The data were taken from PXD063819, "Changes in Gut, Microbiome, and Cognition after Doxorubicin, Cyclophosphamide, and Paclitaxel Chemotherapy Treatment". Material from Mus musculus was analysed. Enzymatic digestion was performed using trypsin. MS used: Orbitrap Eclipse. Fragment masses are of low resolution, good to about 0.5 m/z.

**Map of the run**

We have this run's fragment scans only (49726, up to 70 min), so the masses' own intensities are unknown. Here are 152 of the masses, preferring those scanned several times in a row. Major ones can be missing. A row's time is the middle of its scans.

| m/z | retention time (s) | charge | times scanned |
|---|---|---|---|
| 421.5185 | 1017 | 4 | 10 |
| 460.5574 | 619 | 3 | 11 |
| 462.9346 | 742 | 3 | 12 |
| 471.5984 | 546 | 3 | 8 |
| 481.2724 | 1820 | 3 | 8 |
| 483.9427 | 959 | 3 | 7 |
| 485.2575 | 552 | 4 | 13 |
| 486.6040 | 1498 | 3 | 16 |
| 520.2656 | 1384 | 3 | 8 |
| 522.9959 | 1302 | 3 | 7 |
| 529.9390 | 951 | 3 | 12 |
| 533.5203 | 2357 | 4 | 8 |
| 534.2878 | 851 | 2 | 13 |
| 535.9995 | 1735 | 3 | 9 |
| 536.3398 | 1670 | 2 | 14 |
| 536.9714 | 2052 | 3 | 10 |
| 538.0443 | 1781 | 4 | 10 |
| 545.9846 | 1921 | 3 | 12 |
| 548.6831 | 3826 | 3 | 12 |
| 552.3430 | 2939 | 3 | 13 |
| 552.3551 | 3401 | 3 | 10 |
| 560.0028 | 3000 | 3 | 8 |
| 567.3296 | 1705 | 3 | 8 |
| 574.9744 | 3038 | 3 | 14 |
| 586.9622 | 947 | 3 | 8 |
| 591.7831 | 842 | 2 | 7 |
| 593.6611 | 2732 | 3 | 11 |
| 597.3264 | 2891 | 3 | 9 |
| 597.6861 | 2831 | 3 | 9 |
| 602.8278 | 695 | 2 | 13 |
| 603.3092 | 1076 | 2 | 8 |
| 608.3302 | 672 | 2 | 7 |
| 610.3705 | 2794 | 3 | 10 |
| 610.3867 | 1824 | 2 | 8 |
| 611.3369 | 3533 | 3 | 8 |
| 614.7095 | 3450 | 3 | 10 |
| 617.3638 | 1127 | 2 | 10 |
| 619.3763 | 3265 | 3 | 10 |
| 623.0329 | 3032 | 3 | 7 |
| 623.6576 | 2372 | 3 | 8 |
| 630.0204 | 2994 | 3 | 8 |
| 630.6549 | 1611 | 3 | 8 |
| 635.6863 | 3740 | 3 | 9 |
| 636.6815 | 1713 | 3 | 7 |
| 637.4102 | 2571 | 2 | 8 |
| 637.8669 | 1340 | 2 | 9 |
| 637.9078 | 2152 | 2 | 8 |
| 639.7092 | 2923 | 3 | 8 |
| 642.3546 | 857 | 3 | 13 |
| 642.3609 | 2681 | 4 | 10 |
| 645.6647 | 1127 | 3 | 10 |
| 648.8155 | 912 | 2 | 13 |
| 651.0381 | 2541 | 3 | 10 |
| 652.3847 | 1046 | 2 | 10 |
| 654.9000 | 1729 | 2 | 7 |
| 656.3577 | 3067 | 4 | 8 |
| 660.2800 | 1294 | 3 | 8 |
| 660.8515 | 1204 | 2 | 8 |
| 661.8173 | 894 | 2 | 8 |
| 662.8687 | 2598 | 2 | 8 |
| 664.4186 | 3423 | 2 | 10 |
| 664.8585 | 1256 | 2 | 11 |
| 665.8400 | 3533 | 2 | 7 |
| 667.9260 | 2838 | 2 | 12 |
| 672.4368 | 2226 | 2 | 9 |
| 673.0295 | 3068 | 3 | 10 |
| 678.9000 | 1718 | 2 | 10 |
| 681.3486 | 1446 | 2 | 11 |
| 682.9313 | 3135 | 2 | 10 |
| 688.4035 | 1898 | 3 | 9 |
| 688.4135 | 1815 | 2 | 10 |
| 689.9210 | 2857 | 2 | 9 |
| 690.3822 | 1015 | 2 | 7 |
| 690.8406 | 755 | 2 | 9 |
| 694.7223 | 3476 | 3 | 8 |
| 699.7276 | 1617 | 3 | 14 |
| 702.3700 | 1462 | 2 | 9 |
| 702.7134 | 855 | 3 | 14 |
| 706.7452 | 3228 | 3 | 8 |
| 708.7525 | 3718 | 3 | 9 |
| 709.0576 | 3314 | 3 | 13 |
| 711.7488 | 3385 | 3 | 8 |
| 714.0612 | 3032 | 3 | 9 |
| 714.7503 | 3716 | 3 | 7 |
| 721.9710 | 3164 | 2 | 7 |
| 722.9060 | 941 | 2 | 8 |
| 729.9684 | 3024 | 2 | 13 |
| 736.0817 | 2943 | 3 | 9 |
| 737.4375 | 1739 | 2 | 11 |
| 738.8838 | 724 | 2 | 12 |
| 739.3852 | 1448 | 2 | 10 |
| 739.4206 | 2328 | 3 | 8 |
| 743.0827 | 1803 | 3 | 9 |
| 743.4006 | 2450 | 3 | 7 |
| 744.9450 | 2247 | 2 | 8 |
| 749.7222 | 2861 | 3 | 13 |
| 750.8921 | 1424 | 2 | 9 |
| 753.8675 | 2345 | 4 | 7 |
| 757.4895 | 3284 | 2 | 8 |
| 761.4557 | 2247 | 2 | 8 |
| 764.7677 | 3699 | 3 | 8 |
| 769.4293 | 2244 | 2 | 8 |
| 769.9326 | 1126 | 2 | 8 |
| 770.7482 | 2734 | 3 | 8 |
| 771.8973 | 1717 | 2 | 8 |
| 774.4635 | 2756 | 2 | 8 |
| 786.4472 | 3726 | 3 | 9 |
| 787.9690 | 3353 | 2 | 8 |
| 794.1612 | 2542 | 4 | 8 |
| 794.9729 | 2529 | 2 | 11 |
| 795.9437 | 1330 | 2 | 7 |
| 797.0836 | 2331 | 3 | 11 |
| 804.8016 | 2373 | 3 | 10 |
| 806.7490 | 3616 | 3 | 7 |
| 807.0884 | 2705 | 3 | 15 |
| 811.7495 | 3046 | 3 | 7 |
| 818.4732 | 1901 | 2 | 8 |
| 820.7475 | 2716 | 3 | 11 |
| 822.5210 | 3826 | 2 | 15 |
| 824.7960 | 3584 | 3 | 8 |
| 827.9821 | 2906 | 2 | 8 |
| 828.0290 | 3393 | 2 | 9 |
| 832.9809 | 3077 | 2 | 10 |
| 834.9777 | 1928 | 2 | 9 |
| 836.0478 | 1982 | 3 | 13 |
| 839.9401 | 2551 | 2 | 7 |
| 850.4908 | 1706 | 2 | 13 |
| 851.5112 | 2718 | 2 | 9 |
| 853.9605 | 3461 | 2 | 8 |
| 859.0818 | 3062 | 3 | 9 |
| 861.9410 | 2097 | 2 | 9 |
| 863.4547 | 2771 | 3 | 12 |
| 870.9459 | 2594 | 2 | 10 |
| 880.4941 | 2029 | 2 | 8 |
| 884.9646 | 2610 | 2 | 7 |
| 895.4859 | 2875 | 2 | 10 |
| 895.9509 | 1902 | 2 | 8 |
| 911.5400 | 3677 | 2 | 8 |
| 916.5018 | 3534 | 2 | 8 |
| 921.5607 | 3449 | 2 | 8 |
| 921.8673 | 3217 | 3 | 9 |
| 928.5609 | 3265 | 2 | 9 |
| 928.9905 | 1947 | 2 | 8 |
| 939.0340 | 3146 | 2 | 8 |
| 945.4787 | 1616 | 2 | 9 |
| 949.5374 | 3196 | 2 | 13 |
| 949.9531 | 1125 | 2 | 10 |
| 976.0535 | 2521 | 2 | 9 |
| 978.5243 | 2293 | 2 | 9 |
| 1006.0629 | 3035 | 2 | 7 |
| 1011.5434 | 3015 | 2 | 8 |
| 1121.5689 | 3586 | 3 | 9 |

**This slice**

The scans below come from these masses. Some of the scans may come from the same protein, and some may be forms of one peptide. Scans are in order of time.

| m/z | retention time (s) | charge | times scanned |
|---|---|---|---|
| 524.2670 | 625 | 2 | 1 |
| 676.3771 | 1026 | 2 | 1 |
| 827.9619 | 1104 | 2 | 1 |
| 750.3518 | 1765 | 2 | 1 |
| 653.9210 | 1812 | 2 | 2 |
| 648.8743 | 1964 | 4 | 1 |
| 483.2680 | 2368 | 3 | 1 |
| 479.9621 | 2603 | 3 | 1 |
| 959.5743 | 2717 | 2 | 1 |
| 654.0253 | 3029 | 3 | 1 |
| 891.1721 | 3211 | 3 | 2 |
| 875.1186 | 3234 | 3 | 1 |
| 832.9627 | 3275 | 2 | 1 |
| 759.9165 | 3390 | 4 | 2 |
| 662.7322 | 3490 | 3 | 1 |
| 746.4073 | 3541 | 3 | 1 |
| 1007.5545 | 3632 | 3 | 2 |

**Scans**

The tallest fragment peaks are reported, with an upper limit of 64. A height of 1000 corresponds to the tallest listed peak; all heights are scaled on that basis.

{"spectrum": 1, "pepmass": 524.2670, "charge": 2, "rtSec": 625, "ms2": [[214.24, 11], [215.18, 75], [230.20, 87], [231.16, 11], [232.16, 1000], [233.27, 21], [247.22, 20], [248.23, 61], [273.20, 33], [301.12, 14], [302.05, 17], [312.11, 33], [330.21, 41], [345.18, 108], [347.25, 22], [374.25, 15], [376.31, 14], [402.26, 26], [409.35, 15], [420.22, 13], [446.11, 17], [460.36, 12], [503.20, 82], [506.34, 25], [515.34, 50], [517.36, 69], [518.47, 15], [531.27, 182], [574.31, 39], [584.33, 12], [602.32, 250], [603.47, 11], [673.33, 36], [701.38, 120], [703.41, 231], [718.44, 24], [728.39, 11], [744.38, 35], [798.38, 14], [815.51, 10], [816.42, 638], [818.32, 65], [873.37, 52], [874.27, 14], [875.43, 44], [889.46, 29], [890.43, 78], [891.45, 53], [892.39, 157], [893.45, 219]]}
Peak labels: 232.16 y2 +GR, 347.25 y3 +D, 517.36 y5 +AV, 703.41 y7 +GE, 345.18 b1 +[TMT6plex]-D, 402.26 b2 +G, 531.27 b3 +E, 602.32 b4 +A, 701.38 b5 +V, 816.42 b6 +D, 873.37 b7 +G, 215.18 y2-17, 330.21 y3-17, 503.20 a3, 574.31 a4, 673.33 a5, 515.34 p-18^2+, 518.47 y5 isotope, 603.47 b4 isotope, 874.27 b7 isotope
Proposed sequence: [TMT6plex]-DGEAVDGR [99%]

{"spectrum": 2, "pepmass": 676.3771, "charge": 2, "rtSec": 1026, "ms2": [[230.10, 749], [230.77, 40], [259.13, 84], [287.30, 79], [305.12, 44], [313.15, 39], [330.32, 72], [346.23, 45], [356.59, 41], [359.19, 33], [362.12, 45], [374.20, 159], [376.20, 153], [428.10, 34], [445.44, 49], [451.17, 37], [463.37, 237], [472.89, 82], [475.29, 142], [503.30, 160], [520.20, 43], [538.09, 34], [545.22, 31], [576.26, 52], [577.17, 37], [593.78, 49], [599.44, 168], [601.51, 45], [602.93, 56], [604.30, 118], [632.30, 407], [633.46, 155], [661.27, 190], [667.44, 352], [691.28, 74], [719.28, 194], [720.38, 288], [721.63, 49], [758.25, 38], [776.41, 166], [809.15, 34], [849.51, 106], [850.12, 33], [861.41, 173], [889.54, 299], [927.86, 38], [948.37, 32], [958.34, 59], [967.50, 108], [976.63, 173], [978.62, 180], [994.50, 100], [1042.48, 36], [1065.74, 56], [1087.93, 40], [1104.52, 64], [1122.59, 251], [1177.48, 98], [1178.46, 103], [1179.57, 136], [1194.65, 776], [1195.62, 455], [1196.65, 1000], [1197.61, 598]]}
Peak labels: 376.20 y1 +K[TMT6plex], 463.37 y2 +S, 576.26 y3 +L, 720.38 y5 +SG, 849.51 y6 +E, 978.62 y7 +E, 1065.74 y8 +S, 287.30 b1 +[TMT6plex]-G, 374.20 b2 +S, 503.30 b3 +E, 632.30 b4 +E, 719.28 b5 +S, 776.41 b6 +G, 889.54 b7 +L, 976.63 b8 +S, 758.25 b6-18, 259.13 a1, 346.23 a2, 475.29 a3, 604.30 a4, 667.44 p-18^2+
Proposed sequence: [TMT6plex]-GSEESGLSK[TMT6plex] [99%]

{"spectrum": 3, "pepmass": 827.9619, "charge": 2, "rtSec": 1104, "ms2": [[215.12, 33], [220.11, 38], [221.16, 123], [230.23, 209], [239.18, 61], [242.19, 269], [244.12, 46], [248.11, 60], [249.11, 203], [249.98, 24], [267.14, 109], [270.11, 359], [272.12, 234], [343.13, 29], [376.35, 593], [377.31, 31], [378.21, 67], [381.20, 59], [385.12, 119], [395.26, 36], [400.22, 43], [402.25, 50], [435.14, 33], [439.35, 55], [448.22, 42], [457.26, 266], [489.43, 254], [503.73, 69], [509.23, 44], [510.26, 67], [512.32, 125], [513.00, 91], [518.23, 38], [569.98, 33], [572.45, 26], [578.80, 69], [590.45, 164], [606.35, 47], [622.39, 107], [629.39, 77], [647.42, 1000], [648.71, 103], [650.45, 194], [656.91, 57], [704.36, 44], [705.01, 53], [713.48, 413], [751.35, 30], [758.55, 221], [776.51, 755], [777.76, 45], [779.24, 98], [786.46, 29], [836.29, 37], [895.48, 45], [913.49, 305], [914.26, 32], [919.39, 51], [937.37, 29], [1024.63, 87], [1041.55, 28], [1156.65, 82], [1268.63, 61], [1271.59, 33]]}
Peak labels: 376.35 y1 +K[TMT6plex], 648.71 b3 +[TMT6plex]-DFR, 776.51 b5 +GA, 758.55 b5-18, 377.31 y1 isotope
Proposed sequence: [TMT6plex]-DFRGASSLSEK[TMT6plex] [45%]

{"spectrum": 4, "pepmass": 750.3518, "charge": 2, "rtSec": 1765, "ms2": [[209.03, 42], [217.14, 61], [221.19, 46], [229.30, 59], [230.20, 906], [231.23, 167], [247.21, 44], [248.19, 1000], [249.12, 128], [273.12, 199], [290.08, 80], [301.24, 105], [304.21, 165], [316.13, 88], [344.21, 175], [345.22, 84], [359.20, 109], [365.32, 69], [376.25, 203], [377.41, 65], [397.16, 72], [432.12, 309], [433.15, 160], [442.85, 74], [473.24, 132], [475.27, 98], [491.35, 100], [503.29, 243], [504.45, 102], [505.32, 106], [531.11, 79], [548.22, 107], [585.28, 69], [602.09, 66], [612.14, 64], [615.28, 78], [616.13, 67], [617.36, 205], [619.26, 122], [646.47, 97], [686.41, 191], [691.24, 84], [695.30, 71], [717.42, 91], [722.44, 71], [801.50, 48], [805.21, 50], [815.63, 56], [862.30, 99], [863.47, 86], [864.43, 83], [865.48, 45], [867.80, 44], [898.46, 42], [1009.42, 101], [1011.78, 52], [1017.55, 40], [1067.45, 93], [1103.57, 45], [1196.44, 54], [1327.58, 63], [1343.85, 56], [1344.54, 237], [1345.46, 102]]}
Peak labels: 304.21 y2 +ER, 619.26 y5 +GEE, 805.21 y7 +GE, 1009.42 y9 +GF, 505.32 y9^2+, 344.21 b1 +[TMT6plex]-N, 491.35 b2 +F, 548.22 b3 +G, 695.30 b4 +F, 1067.45 b8, 1196.44 b9 +E, 301.24 y5-18^2+, 473.24 b2-18, 316.13 a1
Proposed sequence: [TMT6plex]-NFGFGEGEEER [99%]

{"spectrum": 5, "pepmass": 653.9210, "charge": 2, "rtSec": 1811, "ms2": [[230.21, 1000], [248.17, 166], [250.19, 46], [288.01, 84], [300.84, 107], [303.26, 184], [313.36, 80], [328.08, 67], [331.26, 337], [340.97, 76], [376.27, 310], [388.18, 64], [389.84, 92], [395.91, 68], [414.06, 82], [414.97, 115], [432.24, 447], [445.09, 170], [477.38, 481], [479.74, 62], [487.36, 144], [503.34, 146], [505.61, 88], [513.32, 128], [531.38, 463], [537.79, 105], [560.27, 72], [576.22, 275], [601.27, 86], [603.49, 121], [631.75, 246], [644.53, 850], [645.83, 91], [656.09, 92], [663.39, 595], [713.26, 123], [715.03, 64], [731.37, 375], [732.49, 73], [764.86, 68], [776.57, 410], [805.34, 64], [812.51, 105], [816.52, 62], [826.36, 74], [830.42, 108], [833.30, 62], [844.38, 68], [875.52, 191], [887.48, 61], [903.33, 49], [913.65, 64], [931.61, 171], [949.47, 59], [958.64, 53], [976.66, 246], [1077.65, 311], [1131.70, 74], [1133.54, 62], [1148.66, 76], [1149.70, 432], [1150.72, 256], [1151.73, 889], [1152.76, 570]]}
Peak labels: 376.27 y1 +K[TMT6plex], 477.38 y2 +T, 663.39 y4 +SV, 776.57 y5 +L, 875.52 y6 +V, 976.66 y7 +T, 331.26 b1 +[TMT6plex]-T, 432.24 b2 +T, 531.38 b3 +V, 644.53 b4 +L, 731.37 b5 +S, 830.42 b6 +V, 931.61 b7 +T, 958.64 y7-18, 513.32 b3-18, 812.51 b6-18, 913.65 b7-18, 303.26 a1, 503.34 a3, 732.49 b5 isotope
Proposed sequence: [TMT6plex]-TTVLSVTK[TMT6plex] [99%]

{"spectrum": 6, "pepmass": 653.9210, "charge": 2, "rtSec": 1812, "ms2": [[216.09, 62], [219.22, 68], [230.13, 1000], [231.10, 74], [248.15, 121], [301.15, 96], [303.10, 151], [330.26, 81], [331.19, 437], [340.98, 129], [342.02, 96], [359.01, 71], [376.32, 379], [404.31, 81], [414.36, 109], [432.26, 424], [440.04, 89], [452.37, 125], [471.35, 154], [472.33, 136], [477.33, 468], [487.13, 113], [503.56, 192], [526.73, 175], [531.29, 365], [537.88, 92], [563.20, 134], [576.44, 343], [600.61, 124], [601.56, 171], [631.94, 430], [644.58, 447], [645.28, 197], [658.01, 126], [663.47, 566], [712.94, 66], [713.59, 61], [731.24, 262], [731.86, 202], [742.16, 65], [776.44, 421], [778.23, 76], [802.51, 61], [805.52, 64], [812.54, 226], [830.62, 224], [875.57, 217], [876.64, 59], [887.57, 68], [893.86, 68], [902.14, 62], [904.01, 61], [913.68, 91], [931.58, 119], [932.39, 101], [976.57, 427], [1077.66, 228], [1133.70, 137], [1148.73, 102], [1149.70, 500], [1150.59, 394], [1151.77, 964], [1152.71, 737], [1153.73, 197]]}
Same precursor as scan 5 and at about the same time. The peaks in common include that scan's b6, b7, y1, y2, y4, y5, y6 and y7.
Peak labels: 376.32 y1 +K[TMT6plex], 477.33 y2 +T, 576.44 y3 +V, 663.47 y4 +S, 776.44 y5 +L, 875.57 y6 +V, 976.57 y7 +T, 331.19 b1 +[TMT6plex]-T, 432.26 b2 +T, 531.29 b3 +V, 830.62 b6 +LSV, 931.58 b7 +T, 414.36 b2-18, 713.59 b5-18, 812.54 b6-18, 303.10 a1, 404.31 a2, 802.51 a6, 876.64 y6 isotope
Proposed sequence: [TMT6plex]-TTVLSVTK[TMT6plex] [99%]

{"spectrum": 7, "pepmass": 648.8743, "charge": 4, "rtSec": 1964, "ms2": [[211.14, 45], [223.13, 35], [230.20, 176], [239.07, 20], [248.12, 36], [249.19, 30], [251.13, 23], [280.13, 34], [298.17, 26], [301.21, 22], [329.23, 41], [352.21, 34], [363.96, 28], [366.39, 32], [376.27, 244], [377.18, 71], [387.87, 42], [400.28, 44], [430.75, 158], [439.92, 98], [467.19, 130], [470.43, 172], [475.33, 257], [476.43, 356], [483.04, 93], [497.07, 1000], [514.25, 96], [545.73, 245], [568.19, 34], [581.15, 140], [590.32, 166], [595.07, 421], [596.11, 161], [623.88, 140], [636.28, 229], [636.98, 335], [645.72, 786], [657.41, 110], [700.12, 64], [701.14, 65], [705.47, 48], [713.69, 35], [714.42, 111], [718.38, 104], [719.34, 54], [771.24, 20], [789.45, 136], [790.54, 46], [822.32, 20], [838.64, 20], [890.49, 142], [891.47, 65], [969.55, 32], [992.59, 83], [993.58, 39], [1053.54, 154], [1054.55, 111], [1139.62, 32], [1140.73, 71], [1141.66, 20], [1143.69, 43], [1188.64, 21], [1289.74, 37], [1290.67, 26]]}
Peak labels: 376.27 y1 +K[TMT6plex], 475.33 y2 +V, 590.32 y3 +D, 718.38 y4 +Q, 789.45 y5 +A, 890.49 y6 +T, 1053.54 y7 +Y, 366.39 b3^2+ +[TMT6plex]-K[TMT6plex]GS, 439.92 b4^2+ +F, 992.59 b5 +N, 497.07 b5^2+, 545.73 b6^2+ +P, 1188.64 b7 +V, 595.07 b7^2+, 1289.74 b8 +T, 645.72 b8^2+, 476.43 b9^3+ +H, 514.25 b10^3+ +I, 636.28 b8-18^2+, 377.18 y1 isotope, 719.34 y4 isotope, 790.54 y5 isotope, 891.47 y6 isotope, 993.58 b5 isotope, 1054.55 y7 isotope, 1290.67 b8 isotope
Proposed sequence: [TMT6plex]-K[TMT6plex]GSFNPVTHIYTAQDVK[TMT6plex] [99%]

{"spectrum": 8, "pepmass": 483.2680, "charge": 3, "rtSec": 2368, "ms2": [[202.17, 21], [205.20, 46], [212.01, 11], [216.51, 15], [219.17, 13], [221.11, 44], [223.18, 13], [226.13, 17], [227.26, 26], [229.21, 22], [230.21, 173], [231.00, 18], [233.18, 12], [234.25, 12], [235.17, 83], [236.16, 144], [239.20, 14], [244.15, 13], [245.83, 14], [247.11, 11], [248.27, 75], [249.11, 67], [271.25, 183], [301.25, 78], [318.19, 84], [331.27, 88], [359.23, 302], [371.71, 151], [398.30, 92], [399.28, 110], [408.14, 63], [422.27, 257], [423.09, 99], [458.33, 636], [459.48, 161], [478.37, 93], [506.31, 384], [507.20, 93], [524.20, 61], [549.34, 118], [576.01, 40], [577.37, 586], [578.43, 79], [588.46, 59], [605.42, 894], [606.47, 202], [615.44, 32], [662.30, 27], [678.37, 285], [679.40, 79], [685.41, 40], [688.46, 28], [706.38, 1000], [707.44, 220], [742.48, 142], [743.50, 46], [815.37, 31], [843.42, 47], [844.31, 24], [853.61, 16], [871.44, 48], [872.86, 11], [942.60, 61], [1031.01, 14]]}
Peak labels: 458.33 y4, 605.42 y5 +F, 742.48 y6 +H, 371.71 y6^2+, 871.44 y7 +E, 942.60 y8 +A, 359.23 b1 +[TMT6plex]-E, 506.31 b2 +F, 577.37 b3 +A, 706.38 b4 +E, 843.42 b5 +H, 422.27 b5^2+, 524.20 b7^2+ +FG, 271.25 y2-17, 688.46 b4-18, 331.27 a1, 478.37 a2, 549.34 a3, 678.37 a4, 459.48 y4 isotope, 507.20 b2 isotope, 578.43 b3 isotope, 606.47 y5 isotope, 707.44 b4 isotope, 743.50 y6 isotope, 844.31 b5 isotope
Proposed sequence: [TMT6plex]-EFAEHFGLLR [99%]

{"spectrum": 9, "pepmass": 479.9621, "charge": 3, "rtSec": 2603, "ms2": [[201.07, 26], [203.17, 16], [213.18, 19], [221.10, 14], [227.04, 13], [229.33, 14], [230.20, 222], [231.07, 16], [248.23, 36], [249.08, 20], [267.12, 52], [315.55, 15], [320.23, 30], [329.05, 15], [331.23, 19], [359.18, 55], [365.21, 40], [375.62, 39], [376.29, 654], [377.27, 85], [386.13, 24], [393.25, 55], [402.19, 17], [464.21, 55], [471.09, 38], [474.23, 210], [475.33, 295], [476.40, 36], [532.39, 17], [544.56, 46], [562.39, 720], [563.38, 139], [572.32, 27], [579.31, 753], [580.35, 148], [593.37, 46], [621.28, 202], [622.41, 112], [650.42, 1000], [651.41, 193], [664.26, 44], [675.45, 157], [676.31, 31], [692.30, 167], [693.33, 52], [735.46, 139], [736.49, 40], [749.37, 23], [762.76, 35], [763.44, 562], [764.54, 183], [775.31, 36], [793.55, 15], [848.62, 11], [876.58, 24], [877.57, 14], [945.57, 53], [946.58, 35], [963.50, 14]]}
Peak labels: 376.29 y1 +K[TMT6plex], 475.33 y2 +V, 562.39 y3 +S, 675.45 y4 +L, 393.25 b1 +[TMT6plex]-Y, 464.21 b2 +A, 579.31 b3 +D, 650.42 b4 +A, 763.44 b5 +L, 876.58 b6 +L, 963.50 b7 +S, 945.57 b7-18, 365.21 a1, 735.46 a5, 474.23 p-18^3+, 377.27 y1 isotope, 476.40 y2 isotope, 563.38 y3 isotope, 580.35 b3 isotope, 651.41 b4 isotope, 676.31 y4 isotope, 764.54 b5 isotope, 877.57 b6 isotope, 946.58 b7-18 isotope
Proposed sequence: [TMT6plex]-YADALLSVK[TMT6plex] [99%]

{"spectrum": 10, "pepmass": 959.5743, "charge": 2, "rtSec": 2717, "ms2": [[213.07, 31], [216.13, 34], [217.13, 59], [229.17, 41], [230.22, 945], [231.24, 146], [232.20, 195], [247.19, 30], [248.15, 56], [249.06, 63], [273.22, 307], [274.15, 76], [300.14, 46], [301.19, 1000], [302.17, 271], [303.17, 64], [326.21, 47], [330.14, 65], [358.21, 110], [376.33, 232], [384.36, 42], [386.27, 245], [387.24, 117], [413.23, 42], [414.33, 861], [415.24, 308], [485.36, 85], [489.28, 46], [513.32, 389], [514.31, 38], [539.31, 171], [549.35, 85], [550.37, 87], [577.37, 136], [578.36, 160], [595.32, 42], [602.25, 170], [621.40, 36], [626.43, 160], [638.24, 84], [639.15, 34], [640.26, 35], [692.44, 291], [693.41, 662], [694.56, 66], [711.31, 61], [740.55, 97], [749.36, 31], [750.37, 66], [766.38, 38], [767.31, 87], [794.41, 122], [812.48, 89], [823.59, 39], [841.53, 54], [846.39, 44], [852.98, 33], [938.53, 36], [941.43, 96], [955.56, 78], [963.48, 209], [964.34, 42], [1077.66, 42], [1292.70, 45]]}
Peak labels: 376.33 y1 +K[TMT6plex], 539.31 y2 +Y, 767.31 y4 +EV, 963.48 y6 +PV, 1077.66 y7 +N, 1292.70 y9 +NT, 301.19 b1 +[TMT6plex]-A, 414.33 b2 +L, 513.32 b3 +V, 626.43 b4 +I, 740.55 b5 +N, 841.53 b6 +T, 955.56 b7 +N, 358.21 y1-18, 621.40 y3-17, 749.36 y4-18, 750.37 y4-17, 823.59 b6-18, 938.53 b7-17, 273.22 a1, 386.27 a2, 485.36 a3, 415.24 b2 isotope, 514.31 b3 isotope, 964.34 y6 isotope
Proposed sequence: [TMT6plex]-ALVINTNPVEVYK[TMT6plex] [99%]

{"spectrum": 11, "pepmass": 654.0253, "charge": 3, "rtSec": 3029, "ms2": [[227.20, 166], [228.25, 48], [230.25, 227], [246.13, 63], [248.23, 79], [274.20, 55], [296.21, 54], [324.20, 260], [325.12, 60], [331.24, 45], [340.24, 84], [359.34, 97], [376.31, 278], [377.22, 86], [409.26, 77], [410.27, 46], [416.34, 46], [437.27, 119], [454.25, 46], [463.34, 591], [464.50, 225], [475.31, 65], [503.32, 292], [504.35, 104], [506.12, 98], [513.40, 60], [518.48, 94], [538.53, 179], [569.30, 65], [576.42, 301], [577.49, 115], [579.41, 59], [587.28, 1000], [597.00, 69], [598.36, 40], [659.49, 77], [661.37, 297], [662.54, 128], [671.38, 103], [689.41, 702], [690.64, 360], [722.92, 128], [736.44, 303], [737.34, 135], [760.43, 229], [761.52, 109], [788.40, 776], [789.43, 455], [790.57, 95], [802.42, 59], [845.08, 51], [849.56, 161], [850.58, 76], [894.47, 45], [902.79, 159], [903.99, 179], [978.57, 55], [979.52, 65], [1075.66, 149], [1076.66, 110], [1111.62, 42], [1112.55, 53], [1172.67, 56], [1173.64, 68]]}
Peak labels: 376.31 y1 +K[TMT6plex], 463.34 y2 +S, 576.42 y3 +L, 736.44 y4 +C[Carbamidomethyl], 849.56 y5 +L, 978.57 y6 +E, 1075.66 y7 +P, 538.53 y7^2+, 1172.67 y8 +P, 587.28 y8^2+, 359.34 b1 +[TMT6plex]-E, 416.34 b2 +G, 503.32 b3 +S, 689.41 b4 +W, 788.40 b5 +V, 1111.62 b8 +PPE, 671.38 b4-18, 331.24 a1, 475.31 a3, 661.37 a4, 760.43 a5, 377.22 y1 isotope, 464.50 y2 isotope, 504.35 b3 isotope, 577.49 y3 isotope, 737.34 y4 isotope, 789.43 b5 isotope, 850.58 y5 isotope, 1076.66 y7 isotope
Proposed sequence: [TMT6plex]-EGSWVPPELC[Carbamidomethyl]LSK[TMT6plex] [99%]

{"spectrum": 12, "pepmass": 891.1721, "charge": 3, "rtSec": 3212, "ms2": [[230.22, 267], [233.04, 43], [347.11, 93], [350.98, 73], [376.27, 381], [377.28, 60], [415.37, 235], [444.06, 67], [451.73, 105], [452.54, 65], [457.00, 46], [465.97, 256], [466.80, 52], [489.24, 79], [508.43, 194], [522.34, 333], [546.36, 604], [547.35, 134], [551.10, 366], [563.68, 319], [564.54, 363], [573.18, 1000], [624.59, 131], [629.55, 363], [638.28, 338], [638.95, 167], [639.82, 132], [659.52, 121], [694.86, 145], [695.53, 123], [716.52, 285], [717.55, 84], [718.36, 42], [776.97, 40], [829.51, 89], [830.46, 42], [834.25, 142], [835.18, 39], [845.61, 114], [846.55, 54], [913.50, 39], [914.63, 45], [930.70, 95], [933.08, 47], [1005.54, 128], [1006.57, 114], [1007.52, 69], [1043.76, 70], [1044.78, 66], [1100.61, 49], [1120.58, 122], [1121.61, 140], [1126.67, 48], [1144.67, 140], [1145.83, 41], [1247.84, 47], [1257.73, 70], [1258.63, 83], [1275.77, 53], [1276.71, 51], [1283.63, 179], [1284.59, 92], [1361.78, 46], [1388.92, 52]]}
Peak labels: 376.27 y1 +K[TMT6plex], 489.24 y2 +L, 546.36 y3 +G, 659.52 y4 +L, 716.52 y5 +G, 845.61 y6 +E, 1005.54 y7 +C[Carbamidomethyl], 1120.58 y8 +D, 1283.63 y9 +Y, 350.98 b2^2+ +[TMT6plex]-K[TMT6plex]I, 829.51 b3 +E, 415.37 b3^2+, 930.70 b4 +T, 465.97 b4^2+, 1043.76 b5 +I, 522.34 b5^2+, 1144.67 b6 +T, 573.18 b6^2+, 1275.77 b7 +M, 638.28 b7^2+, 1388.92 b8 +I, 694.86 b8^2+, 834.25 b10^2+ +YD, 1126.67 b6-18, 1257.73 b7-18, 1247.84 a7, 377.28 y1 isotope, 547.35 y3 isotope, 717.55 y5 isotope, 830.46 b3 isotope, 846.55 y6 isotope, 1145.83 b6 isotope, 1276.71 b7 isotope, 1284.59 y9 isotope
Proposed sequence: [TMT6plex]-K[TMT6plex]IETITMIYDC[Carbamidomethyl]EGLGLK[TMT6plex] [99%]

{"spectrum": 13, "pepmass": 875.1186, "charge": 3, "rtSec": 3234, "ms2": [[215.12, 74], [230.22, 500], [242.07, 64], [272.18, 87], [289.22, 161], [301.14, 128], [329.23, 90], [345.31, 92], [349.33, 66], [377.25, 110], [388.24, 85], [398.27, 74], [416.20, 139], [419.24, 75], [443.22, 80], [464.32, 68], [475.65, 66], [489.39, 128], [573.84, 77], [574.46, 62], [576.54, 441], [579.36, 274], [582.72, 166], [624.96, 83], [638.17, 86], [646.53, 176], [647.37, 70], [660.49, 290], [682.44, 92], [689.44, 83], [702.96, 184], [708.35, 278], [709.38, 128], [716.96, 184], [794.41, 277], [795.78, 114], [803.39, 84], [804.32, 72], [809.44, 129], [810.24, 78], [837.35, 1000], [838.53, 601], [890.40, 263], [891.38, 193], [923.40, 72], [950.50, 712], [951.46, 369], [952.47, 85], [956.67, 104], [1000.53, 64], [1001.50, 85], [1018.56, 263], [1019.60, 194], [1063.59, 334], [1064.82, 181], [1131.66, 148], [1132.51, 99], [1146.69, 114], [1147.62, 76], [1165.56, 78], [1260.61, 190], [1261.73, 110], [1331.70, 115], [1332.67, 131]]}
Peak labels: 289.22 y2 +NR, 388.24 y3 +V, 489.39 y4 +T, 576.54 y5 +S, 689.44 y6 +I, 890.40 y8 +SN, 1018.56 y9 +Q, 1131.66 y10 +I, 1260.61 y11 +E, 1331.70 y12 +A, 416.20 b2 +[TMT6plex]-DA, 579.36 b3 +Y, 708.35 b4 +E, 419.24 b5^2+ +E, 950.50 b6 +L, 1063.59 b7 +L, 682.44 b10^2+ +TQA, 272.18 y2-17, 1000.53 y9-18, 1001.50 y9-17, 398.27 b2-18, 1146.69 b8-18, 794.41 b12-18^2+, 809.44 a5, 345.31 b1 or y6^2+, 803.39 y7 or b12^2+, 837.35 b5 or y15^2+, 709.38 b4 isotope, 891.38 y8 isotope, 951.46 b6 isotope, 1019.60 y9 isotope, 1132.51 y10 isotope, 1147.62 b8-18 isotope, 1261.73 y11 isotope
Proposed sequence: [TMT6plex]-DAYEELLTQAEIQSNISTVNR [99%]

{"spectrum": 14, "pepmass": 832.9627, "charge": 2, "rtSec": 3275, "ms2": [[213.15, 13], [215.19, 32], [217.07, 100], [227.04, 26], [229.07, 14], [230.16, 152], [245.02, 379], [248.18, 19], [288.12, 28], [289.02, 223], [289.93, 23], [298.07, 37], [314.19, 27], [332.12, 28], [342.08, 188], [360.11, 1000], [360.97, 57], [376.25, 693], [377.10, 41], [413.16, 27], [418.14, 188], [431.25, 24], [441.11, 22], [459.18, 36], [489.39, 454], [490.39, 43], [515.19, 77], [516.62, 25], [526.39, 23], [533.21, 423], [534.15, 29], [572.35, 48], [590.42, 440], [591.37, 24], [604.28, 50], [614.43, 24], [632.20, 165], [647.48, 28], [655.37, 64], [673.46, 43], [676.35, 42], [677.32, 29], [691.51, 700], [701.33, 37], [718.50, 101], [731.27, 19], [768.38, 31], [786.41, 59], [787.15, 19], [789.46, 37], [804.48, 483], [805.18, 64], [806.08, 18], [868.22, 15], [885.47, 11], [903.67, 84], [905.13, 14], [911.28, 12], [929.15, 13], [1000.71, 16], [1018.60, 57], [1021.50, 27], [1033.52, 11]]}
Peak labels: 376.25 y1 +K[TMT6plex], 489.39 y2 +I, 590.42 y3 +T, 691.51 y4 +T, 572.35 b3 +[TMT6plex]-GWV, 673.46 y4-18, 377.10 y1 isotope, 490.39 y2 isotope, 591.37 y3 isotope
Proposed sequence: [TMT6plex]-GWVQC[Carbamidomethyl]NTTIK[TMT6plex] [98%]

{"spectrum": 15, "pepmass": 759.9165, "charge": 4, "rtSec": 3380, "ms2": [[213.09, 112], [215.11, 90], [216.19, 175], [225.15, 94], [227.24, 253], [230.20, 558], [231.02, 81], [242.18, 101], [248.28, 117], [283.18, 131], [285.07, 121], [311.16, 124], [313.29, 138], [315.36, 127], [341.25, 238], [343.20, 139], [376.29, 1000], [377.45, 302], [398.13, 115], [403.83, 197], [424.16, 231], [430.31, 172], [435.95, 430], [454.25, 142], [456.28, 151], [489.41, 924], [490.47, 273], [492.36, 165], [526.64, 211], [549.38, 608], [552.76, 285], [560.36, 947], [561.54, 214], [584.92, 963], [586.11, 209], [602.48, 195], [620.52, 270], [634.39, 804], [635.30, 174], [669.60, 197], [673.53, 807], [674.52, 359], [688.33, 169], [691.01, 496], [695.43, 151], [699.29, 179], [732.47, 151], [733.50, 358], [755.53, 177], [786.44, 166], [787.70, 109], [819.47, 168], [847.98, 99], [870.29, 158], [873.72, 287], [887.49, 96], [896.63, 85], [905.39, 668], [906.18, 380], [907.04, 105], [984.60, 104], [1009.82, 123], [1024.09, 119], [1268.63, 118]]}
Peak labels: 376.29 y1 +K[TMT6plex], 489.41 y2 +L, 560.36 y3 +A, 673.53 y4 +L, 786.44 y5 +L, 733.50 b5, 870.29 b6 +H, 435.95 b6^2+, 492.36 b7^2+ +I, 549.38 b8^2+ +N, 584.92 b9^2+ +A, 634.39 b10^2+ +V, 691.01 b11^2+ +L, 819.47 b13^2+ +QE, 847.98 b14^2+ +G, 905.39 b15^2+ +D, 984.60 y7-17, 430.31 b2-18, 896.63 b15-18^2+, 887.49 y6 or y23^3+, 377.45 y1 isotope, 490.47 y2 isotope, 561.54 y3 isotope, 674.52 y4 isotope
Proposed sequence: [TMT6plex]-M[Oxidation]AAVDHINAVLQEGDPENTLLALK[TMT6plex] [99%]

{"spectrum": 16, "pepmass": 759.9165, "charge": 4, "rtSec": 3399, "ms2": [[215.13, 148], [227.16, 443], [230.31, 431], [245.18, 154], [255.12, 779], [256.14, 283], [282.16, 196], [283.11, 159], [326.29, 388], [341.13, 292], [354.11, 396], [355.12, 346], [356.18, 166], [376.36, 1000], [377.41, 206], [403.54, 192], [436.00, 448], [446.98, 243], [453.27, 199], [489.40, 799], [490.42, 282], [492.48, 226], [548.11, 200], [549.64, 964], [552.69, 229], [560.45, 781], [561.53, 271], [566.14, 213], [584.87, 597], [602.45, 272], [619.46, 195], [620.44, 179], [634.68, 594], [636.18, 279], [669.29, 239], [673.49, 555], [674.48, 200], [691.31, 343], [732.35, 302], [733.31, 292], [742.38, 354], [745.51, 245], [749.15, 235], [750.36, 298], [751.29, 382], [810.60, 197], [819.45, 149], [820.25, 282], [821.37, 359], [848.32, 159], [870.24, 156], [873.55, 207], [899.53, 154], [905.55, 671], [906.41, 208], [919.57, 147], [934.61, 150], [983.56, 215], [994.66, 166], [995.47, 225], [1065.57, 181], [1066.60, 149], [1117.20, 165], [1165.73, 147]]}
The same precursor as scan 15 and at about the same time. Shared peaks include scan 15's b10^2+, b13^2+, b14^2+, b15^2+, y1, y2, y3 and y4.
Peak labels: 376.36 y1 +K[TMT6plex], 489.40 y2 +L, 245.18 y2^2+, 560.45 y3 +A, 673.49 y4 +L, 436.00 b6^2+, 983.56 b7 +I, 492.48 b7^2+, 549.64 b8^2+ +N, 584.87 b9^2+ +A, 634.68 b10^2+ +V, 819.45 b13^2+ +LQE, 848.32 b14^2+ +G, 905.55 b15^2+ +D, 810.60 b13-18^2+, 1117.20 b19-18^2+, 377.41 y1 isotope, 490.42 y2 isotope, 561.53 y3 isotope, 674.48 y4 isotope
Proposed sequence: [TMT6plex]-M[Oxidation]AAVDHINAVLQEGDPENTLLALK[TMT6plex] [99%]

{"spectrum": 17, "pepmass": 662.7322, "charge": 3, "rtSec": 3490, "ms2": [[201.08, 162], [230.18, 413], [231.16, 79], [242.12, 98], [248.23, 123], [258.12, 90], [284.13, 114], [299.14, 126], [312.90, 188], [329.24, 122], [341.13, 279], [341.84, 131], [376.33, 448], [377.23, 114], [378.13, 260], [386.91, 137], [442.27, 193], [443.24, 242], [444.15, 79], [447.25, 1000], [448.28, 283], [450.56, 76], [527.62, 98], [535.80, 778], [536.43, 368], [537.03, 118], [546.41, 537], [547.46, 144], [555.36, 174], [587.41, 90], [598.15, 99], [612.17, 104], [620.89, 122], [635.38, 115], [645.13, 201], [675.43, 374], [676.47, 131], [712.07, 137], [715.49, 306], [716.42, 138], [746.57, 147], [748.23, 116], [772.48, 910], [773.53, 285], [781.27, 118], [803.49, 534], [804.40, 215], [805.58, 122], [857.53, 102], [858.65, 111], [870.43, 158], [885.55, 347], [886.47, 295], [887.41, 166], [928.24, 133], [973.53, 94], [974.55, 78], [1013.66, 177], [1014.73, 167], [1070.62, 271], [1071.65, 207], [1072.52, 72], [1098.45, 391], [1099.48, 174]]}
Peak labels: 376.33 y1 +K[TMT6plex], 447.25 y2 +A, 546.41 y3 +V, 675.43 y4 +E, 746.57 y5 +A, 803.49 y6 +G, 973.53 y8 +GL, 329.24 b1 +[TMT6plex]-V, 442.27 b2 +L, 555.36 b3 +L, 715.49 b4 +C[Carbamidomethyl], 772.48 b5 +G, 885.55 b6 +L, 1013.66 b7 +Q, 1070.62 b8 +G, 535.80 b8^2+, 620.89 b10^2+ +LG, 450.56 y7-17^2+, 712.07 b12-18^2+, 857.53 a6, 377.23 y1 isotope, 448.28 y2 isotope, 547.46 y3 isotope, 676.47 y4 isotope, 773.53 b5 isotope, 804.40 y6 isotope, 1071.65 b8 isotope
Proposed sequence: [TMT6plex]-VLLC[Carbamidomethyl]GLQGLGAEVAK[TMT6plex] [99%]

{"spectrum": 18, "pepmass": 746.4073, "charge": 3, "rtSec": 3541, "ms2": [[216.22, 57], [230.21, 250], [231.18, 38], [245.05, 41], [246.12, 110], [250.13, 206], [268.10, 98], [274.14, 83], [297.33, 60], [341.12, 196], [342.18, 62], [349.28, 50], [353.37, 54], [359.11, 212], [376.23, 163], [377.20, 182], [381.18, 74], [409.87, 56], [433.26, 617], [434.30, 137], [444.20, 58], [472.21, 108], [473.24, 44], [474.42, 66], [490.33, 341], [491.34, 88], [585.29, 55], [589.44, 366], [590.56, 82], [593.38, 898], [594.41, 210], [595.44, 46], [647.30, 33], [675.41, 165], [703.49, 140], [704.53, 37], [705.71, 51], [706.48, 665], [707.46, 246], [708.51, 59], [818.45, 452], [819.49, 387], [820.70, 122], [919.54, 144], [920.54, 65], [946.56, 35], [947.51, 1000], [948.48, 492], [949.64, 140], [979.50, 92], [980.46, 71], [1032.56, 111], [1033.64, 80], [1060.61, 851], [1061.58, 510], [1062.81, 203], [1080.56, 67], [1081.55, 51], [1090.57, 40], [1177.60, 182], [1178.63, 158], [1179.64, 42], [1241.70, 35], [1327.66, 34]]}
Peak labels: 376.23 y1 +K[TMT6plex], 433.26 y2 +G, 593.38 y3 +C[Carbamidomethyl], 297.33 y3^2+, 706.48 y4 +L, 819.49 y5 +I, 979.50 y6 +C[Carbamidomethyl], 1080.56 y7 +T, 1177.60 y8 +P, 377.20 b1 +[TMT6plex]-F, 490.33 b2 +I, 703.49 b4 +VN, 818.45 b5 +D, 947.51 b6 +E, 1060.61 b7 +L, 1241.70 b9-17, 349.28 a1, 675.41 a4, 919.54 a6, 589.44 b3 or y8^2+, 434.30 y2 isotope, 491.34 b2 isotope, 594.41 y3 isotope, 704.53 b4 isotope, 707.46 y4 isotope, 948.48 b6 isotope, 980.46 y6 isotope, 1061.58 b7 isotope, 1081.55 y7 isotope, 1178.63 y8 isotope
Proposed sequence: [TMT6plex]-FIVNDELPTC[Carbamidomethyl]ILC[Carbamidomethyl]GK[TMT6plex] [99%]

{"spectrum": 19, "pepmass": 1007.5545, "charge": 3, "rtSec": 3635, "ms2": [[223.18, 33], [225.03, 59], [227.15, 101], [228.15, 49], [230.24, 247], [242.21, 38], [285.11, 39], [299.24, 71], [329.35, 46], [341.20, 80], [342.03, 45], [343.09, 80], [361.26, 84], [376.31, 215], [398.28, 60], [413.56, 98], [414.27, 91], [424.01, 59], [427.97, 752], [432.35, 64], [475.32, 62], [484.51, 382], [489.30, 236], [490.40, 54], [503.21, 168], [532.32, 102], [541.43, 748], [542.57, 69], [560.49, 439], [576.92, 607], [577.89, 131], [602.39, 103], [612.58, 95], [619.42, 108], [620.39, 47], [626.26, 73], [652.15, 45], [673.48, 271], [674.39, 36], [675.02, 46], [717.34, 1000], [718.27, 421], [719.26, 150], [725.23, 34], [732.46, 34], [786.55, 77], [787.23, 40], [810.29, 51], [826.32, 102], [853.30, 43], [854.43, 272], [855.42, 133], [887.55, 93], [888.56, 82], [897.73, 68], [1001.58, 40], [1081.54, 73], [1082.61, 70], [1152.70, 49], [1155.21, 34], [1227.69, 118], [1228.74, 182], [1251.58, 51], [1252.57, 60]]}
Relative to scan 15, this peptide measures about 16.00 Da lighter. Shared peaks include that scan's y1, y2, y3, y4 and y5. Moved by the same mass, divided by the ion's charge: that scan's b5 to 717.34, b6 to 854.43, b6^2+ to 427.97, b7^2+ to 484.51, b8^2+ to 541.43.
Peak labels: 376.31 y1 +K[TMT6plex], 489.30 y2 +L, 560.49 y3 +A, 673.48 y4 +L, 786.55 y5 +L, 887.55 y6 +T, 1227.69 y9 +PEN, 361.26 b1 +[TMT6plex]-M, 432.35 b2 +A, 503.21 b3 +A, 602.39 b4 +V, 717.34 b5 +D, 854.43 b6 +H, 427.97 b6^2+, 484.51 b7^2+ +I, 1081.54 b8 +N, 541.43 b8^2+, 576.92 b9^2+ +A, 1251.58 b10 +V, 414.27 b2-18, 475.32 a3, 490.40 y2 isotope, 674.39 y4 isotope, 718.27 b5 isotope, 855.42 b6 isotope
Proposed sequence: [TMT6plex]-MAAVDHINAVLQEGDPENTLLALK[TMT6plex] [99%]

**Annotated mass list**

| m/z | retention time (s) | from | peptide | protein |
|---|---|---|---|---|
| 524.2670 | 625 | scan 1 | [TMT6plex]-DGEAVDGR | Iqgap2 |
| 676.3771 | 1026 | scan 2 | [TMT6plex]-GSEESGLSK[TMT6plex] | Slc13a2 |
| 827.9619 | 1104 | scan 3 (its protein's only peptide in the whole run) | [TMT6plex]-DFRGASSLSEK[TMT6plex] (only a guess) | Cep128, if the peptide is right (rests on one peptide) |
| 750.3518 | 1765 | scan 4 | [TMT6plex]-NFGFGEGEEER | Slc13a2 |
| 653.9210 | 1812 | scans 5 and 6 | [TMT6plex]-TTVLSVTK[TMT6plex] | Fmo4 |
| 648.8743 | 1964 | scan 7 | [TMT6plex]-K[TMT6plex]GSFNPVTHIYTAQDVK[TMT6plex] | Hexa |
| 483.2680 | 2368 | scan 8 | [TMT6plex]-EFAEHFGLLR | Fmo4 |
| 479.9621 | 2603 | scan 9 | [TMT6plex]-YADALLSVK[TMT6plex] | Iqgap2 |
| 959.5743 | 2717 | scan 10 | [TMT6plex]-ALVINTNPVEVYK[TMT6plex] | Iqgap2 |
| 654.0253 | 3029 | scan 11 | [TMT6plex]-EGSWVPPELC[Carbamidomethyl]LSK[TMT6plex] | Iqgap2 |
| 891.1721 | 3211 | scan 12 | [TMT6plex]-K[TMT6plex]IETITMIYDC[Carbamidomethyl]EGLGLK[TMT6plex] | Sec14l2 |
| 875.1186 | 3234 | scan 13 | [TMT6plex]-DAYEELLTQAEIQSNISTVNR | Iqgap2 |
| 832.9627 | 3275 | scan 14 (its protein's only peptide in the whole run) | [TMT6plex]-GWVQC[Carbamidomethyl]NTTIK[TMT6plex] | Mtnap1 (rests on one peptide) |
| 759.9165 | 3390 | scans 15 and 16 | [TMT6plex]-M[Oxidation]AAVDHINAVLQEGDPENTLLALK[TMT6plex] | Iqgap2 |
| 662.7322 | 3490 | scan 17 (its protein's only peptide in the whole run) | [TMT6plex]-VLLC[Carbamidomethyl]GLQGLGAEVAK[TMT6plex] | Uba7 (rests on one peptide) |
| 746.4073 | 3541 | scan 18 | [TMT6plex]-FIVNDELPTC[Carbamidomethyl]ILC[Carbamidomethyl]GK[TMT6plex] | Fmo4 |
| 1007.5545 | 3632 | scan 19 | [TMT6plex]-MAAVDHINAVLQEGDPENTLLALK[TMT6plex] | Iqgap2 |

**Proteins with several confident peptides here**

- Scans 1, 9, 10, 11, 13, 15, 16 and 19: 6 peptides of Ras GTPase-activating-like protein IQGAP2 (Iqgap2, Q3UQ44). These scans cover residues 283-327, 412-420, 619-631, 997-1009 and 1290-1297 of its 1575 residues.
- Scans 2 and 4: 2 peptides of Solute carrier family 13 member 2 (Slc13a2, Q9ES88). These scans cover residues 292-302 and 429-437 of its 586 residues.
- Scans 5, 6, 8 and 18: 3 peptides of Dimethylaniline monooxygenase [N-oxide-forming] 4 (Fmo4, Q8VHG0). These scans cover residues 93-102, 108-115 and 280-294 of its 560 residues.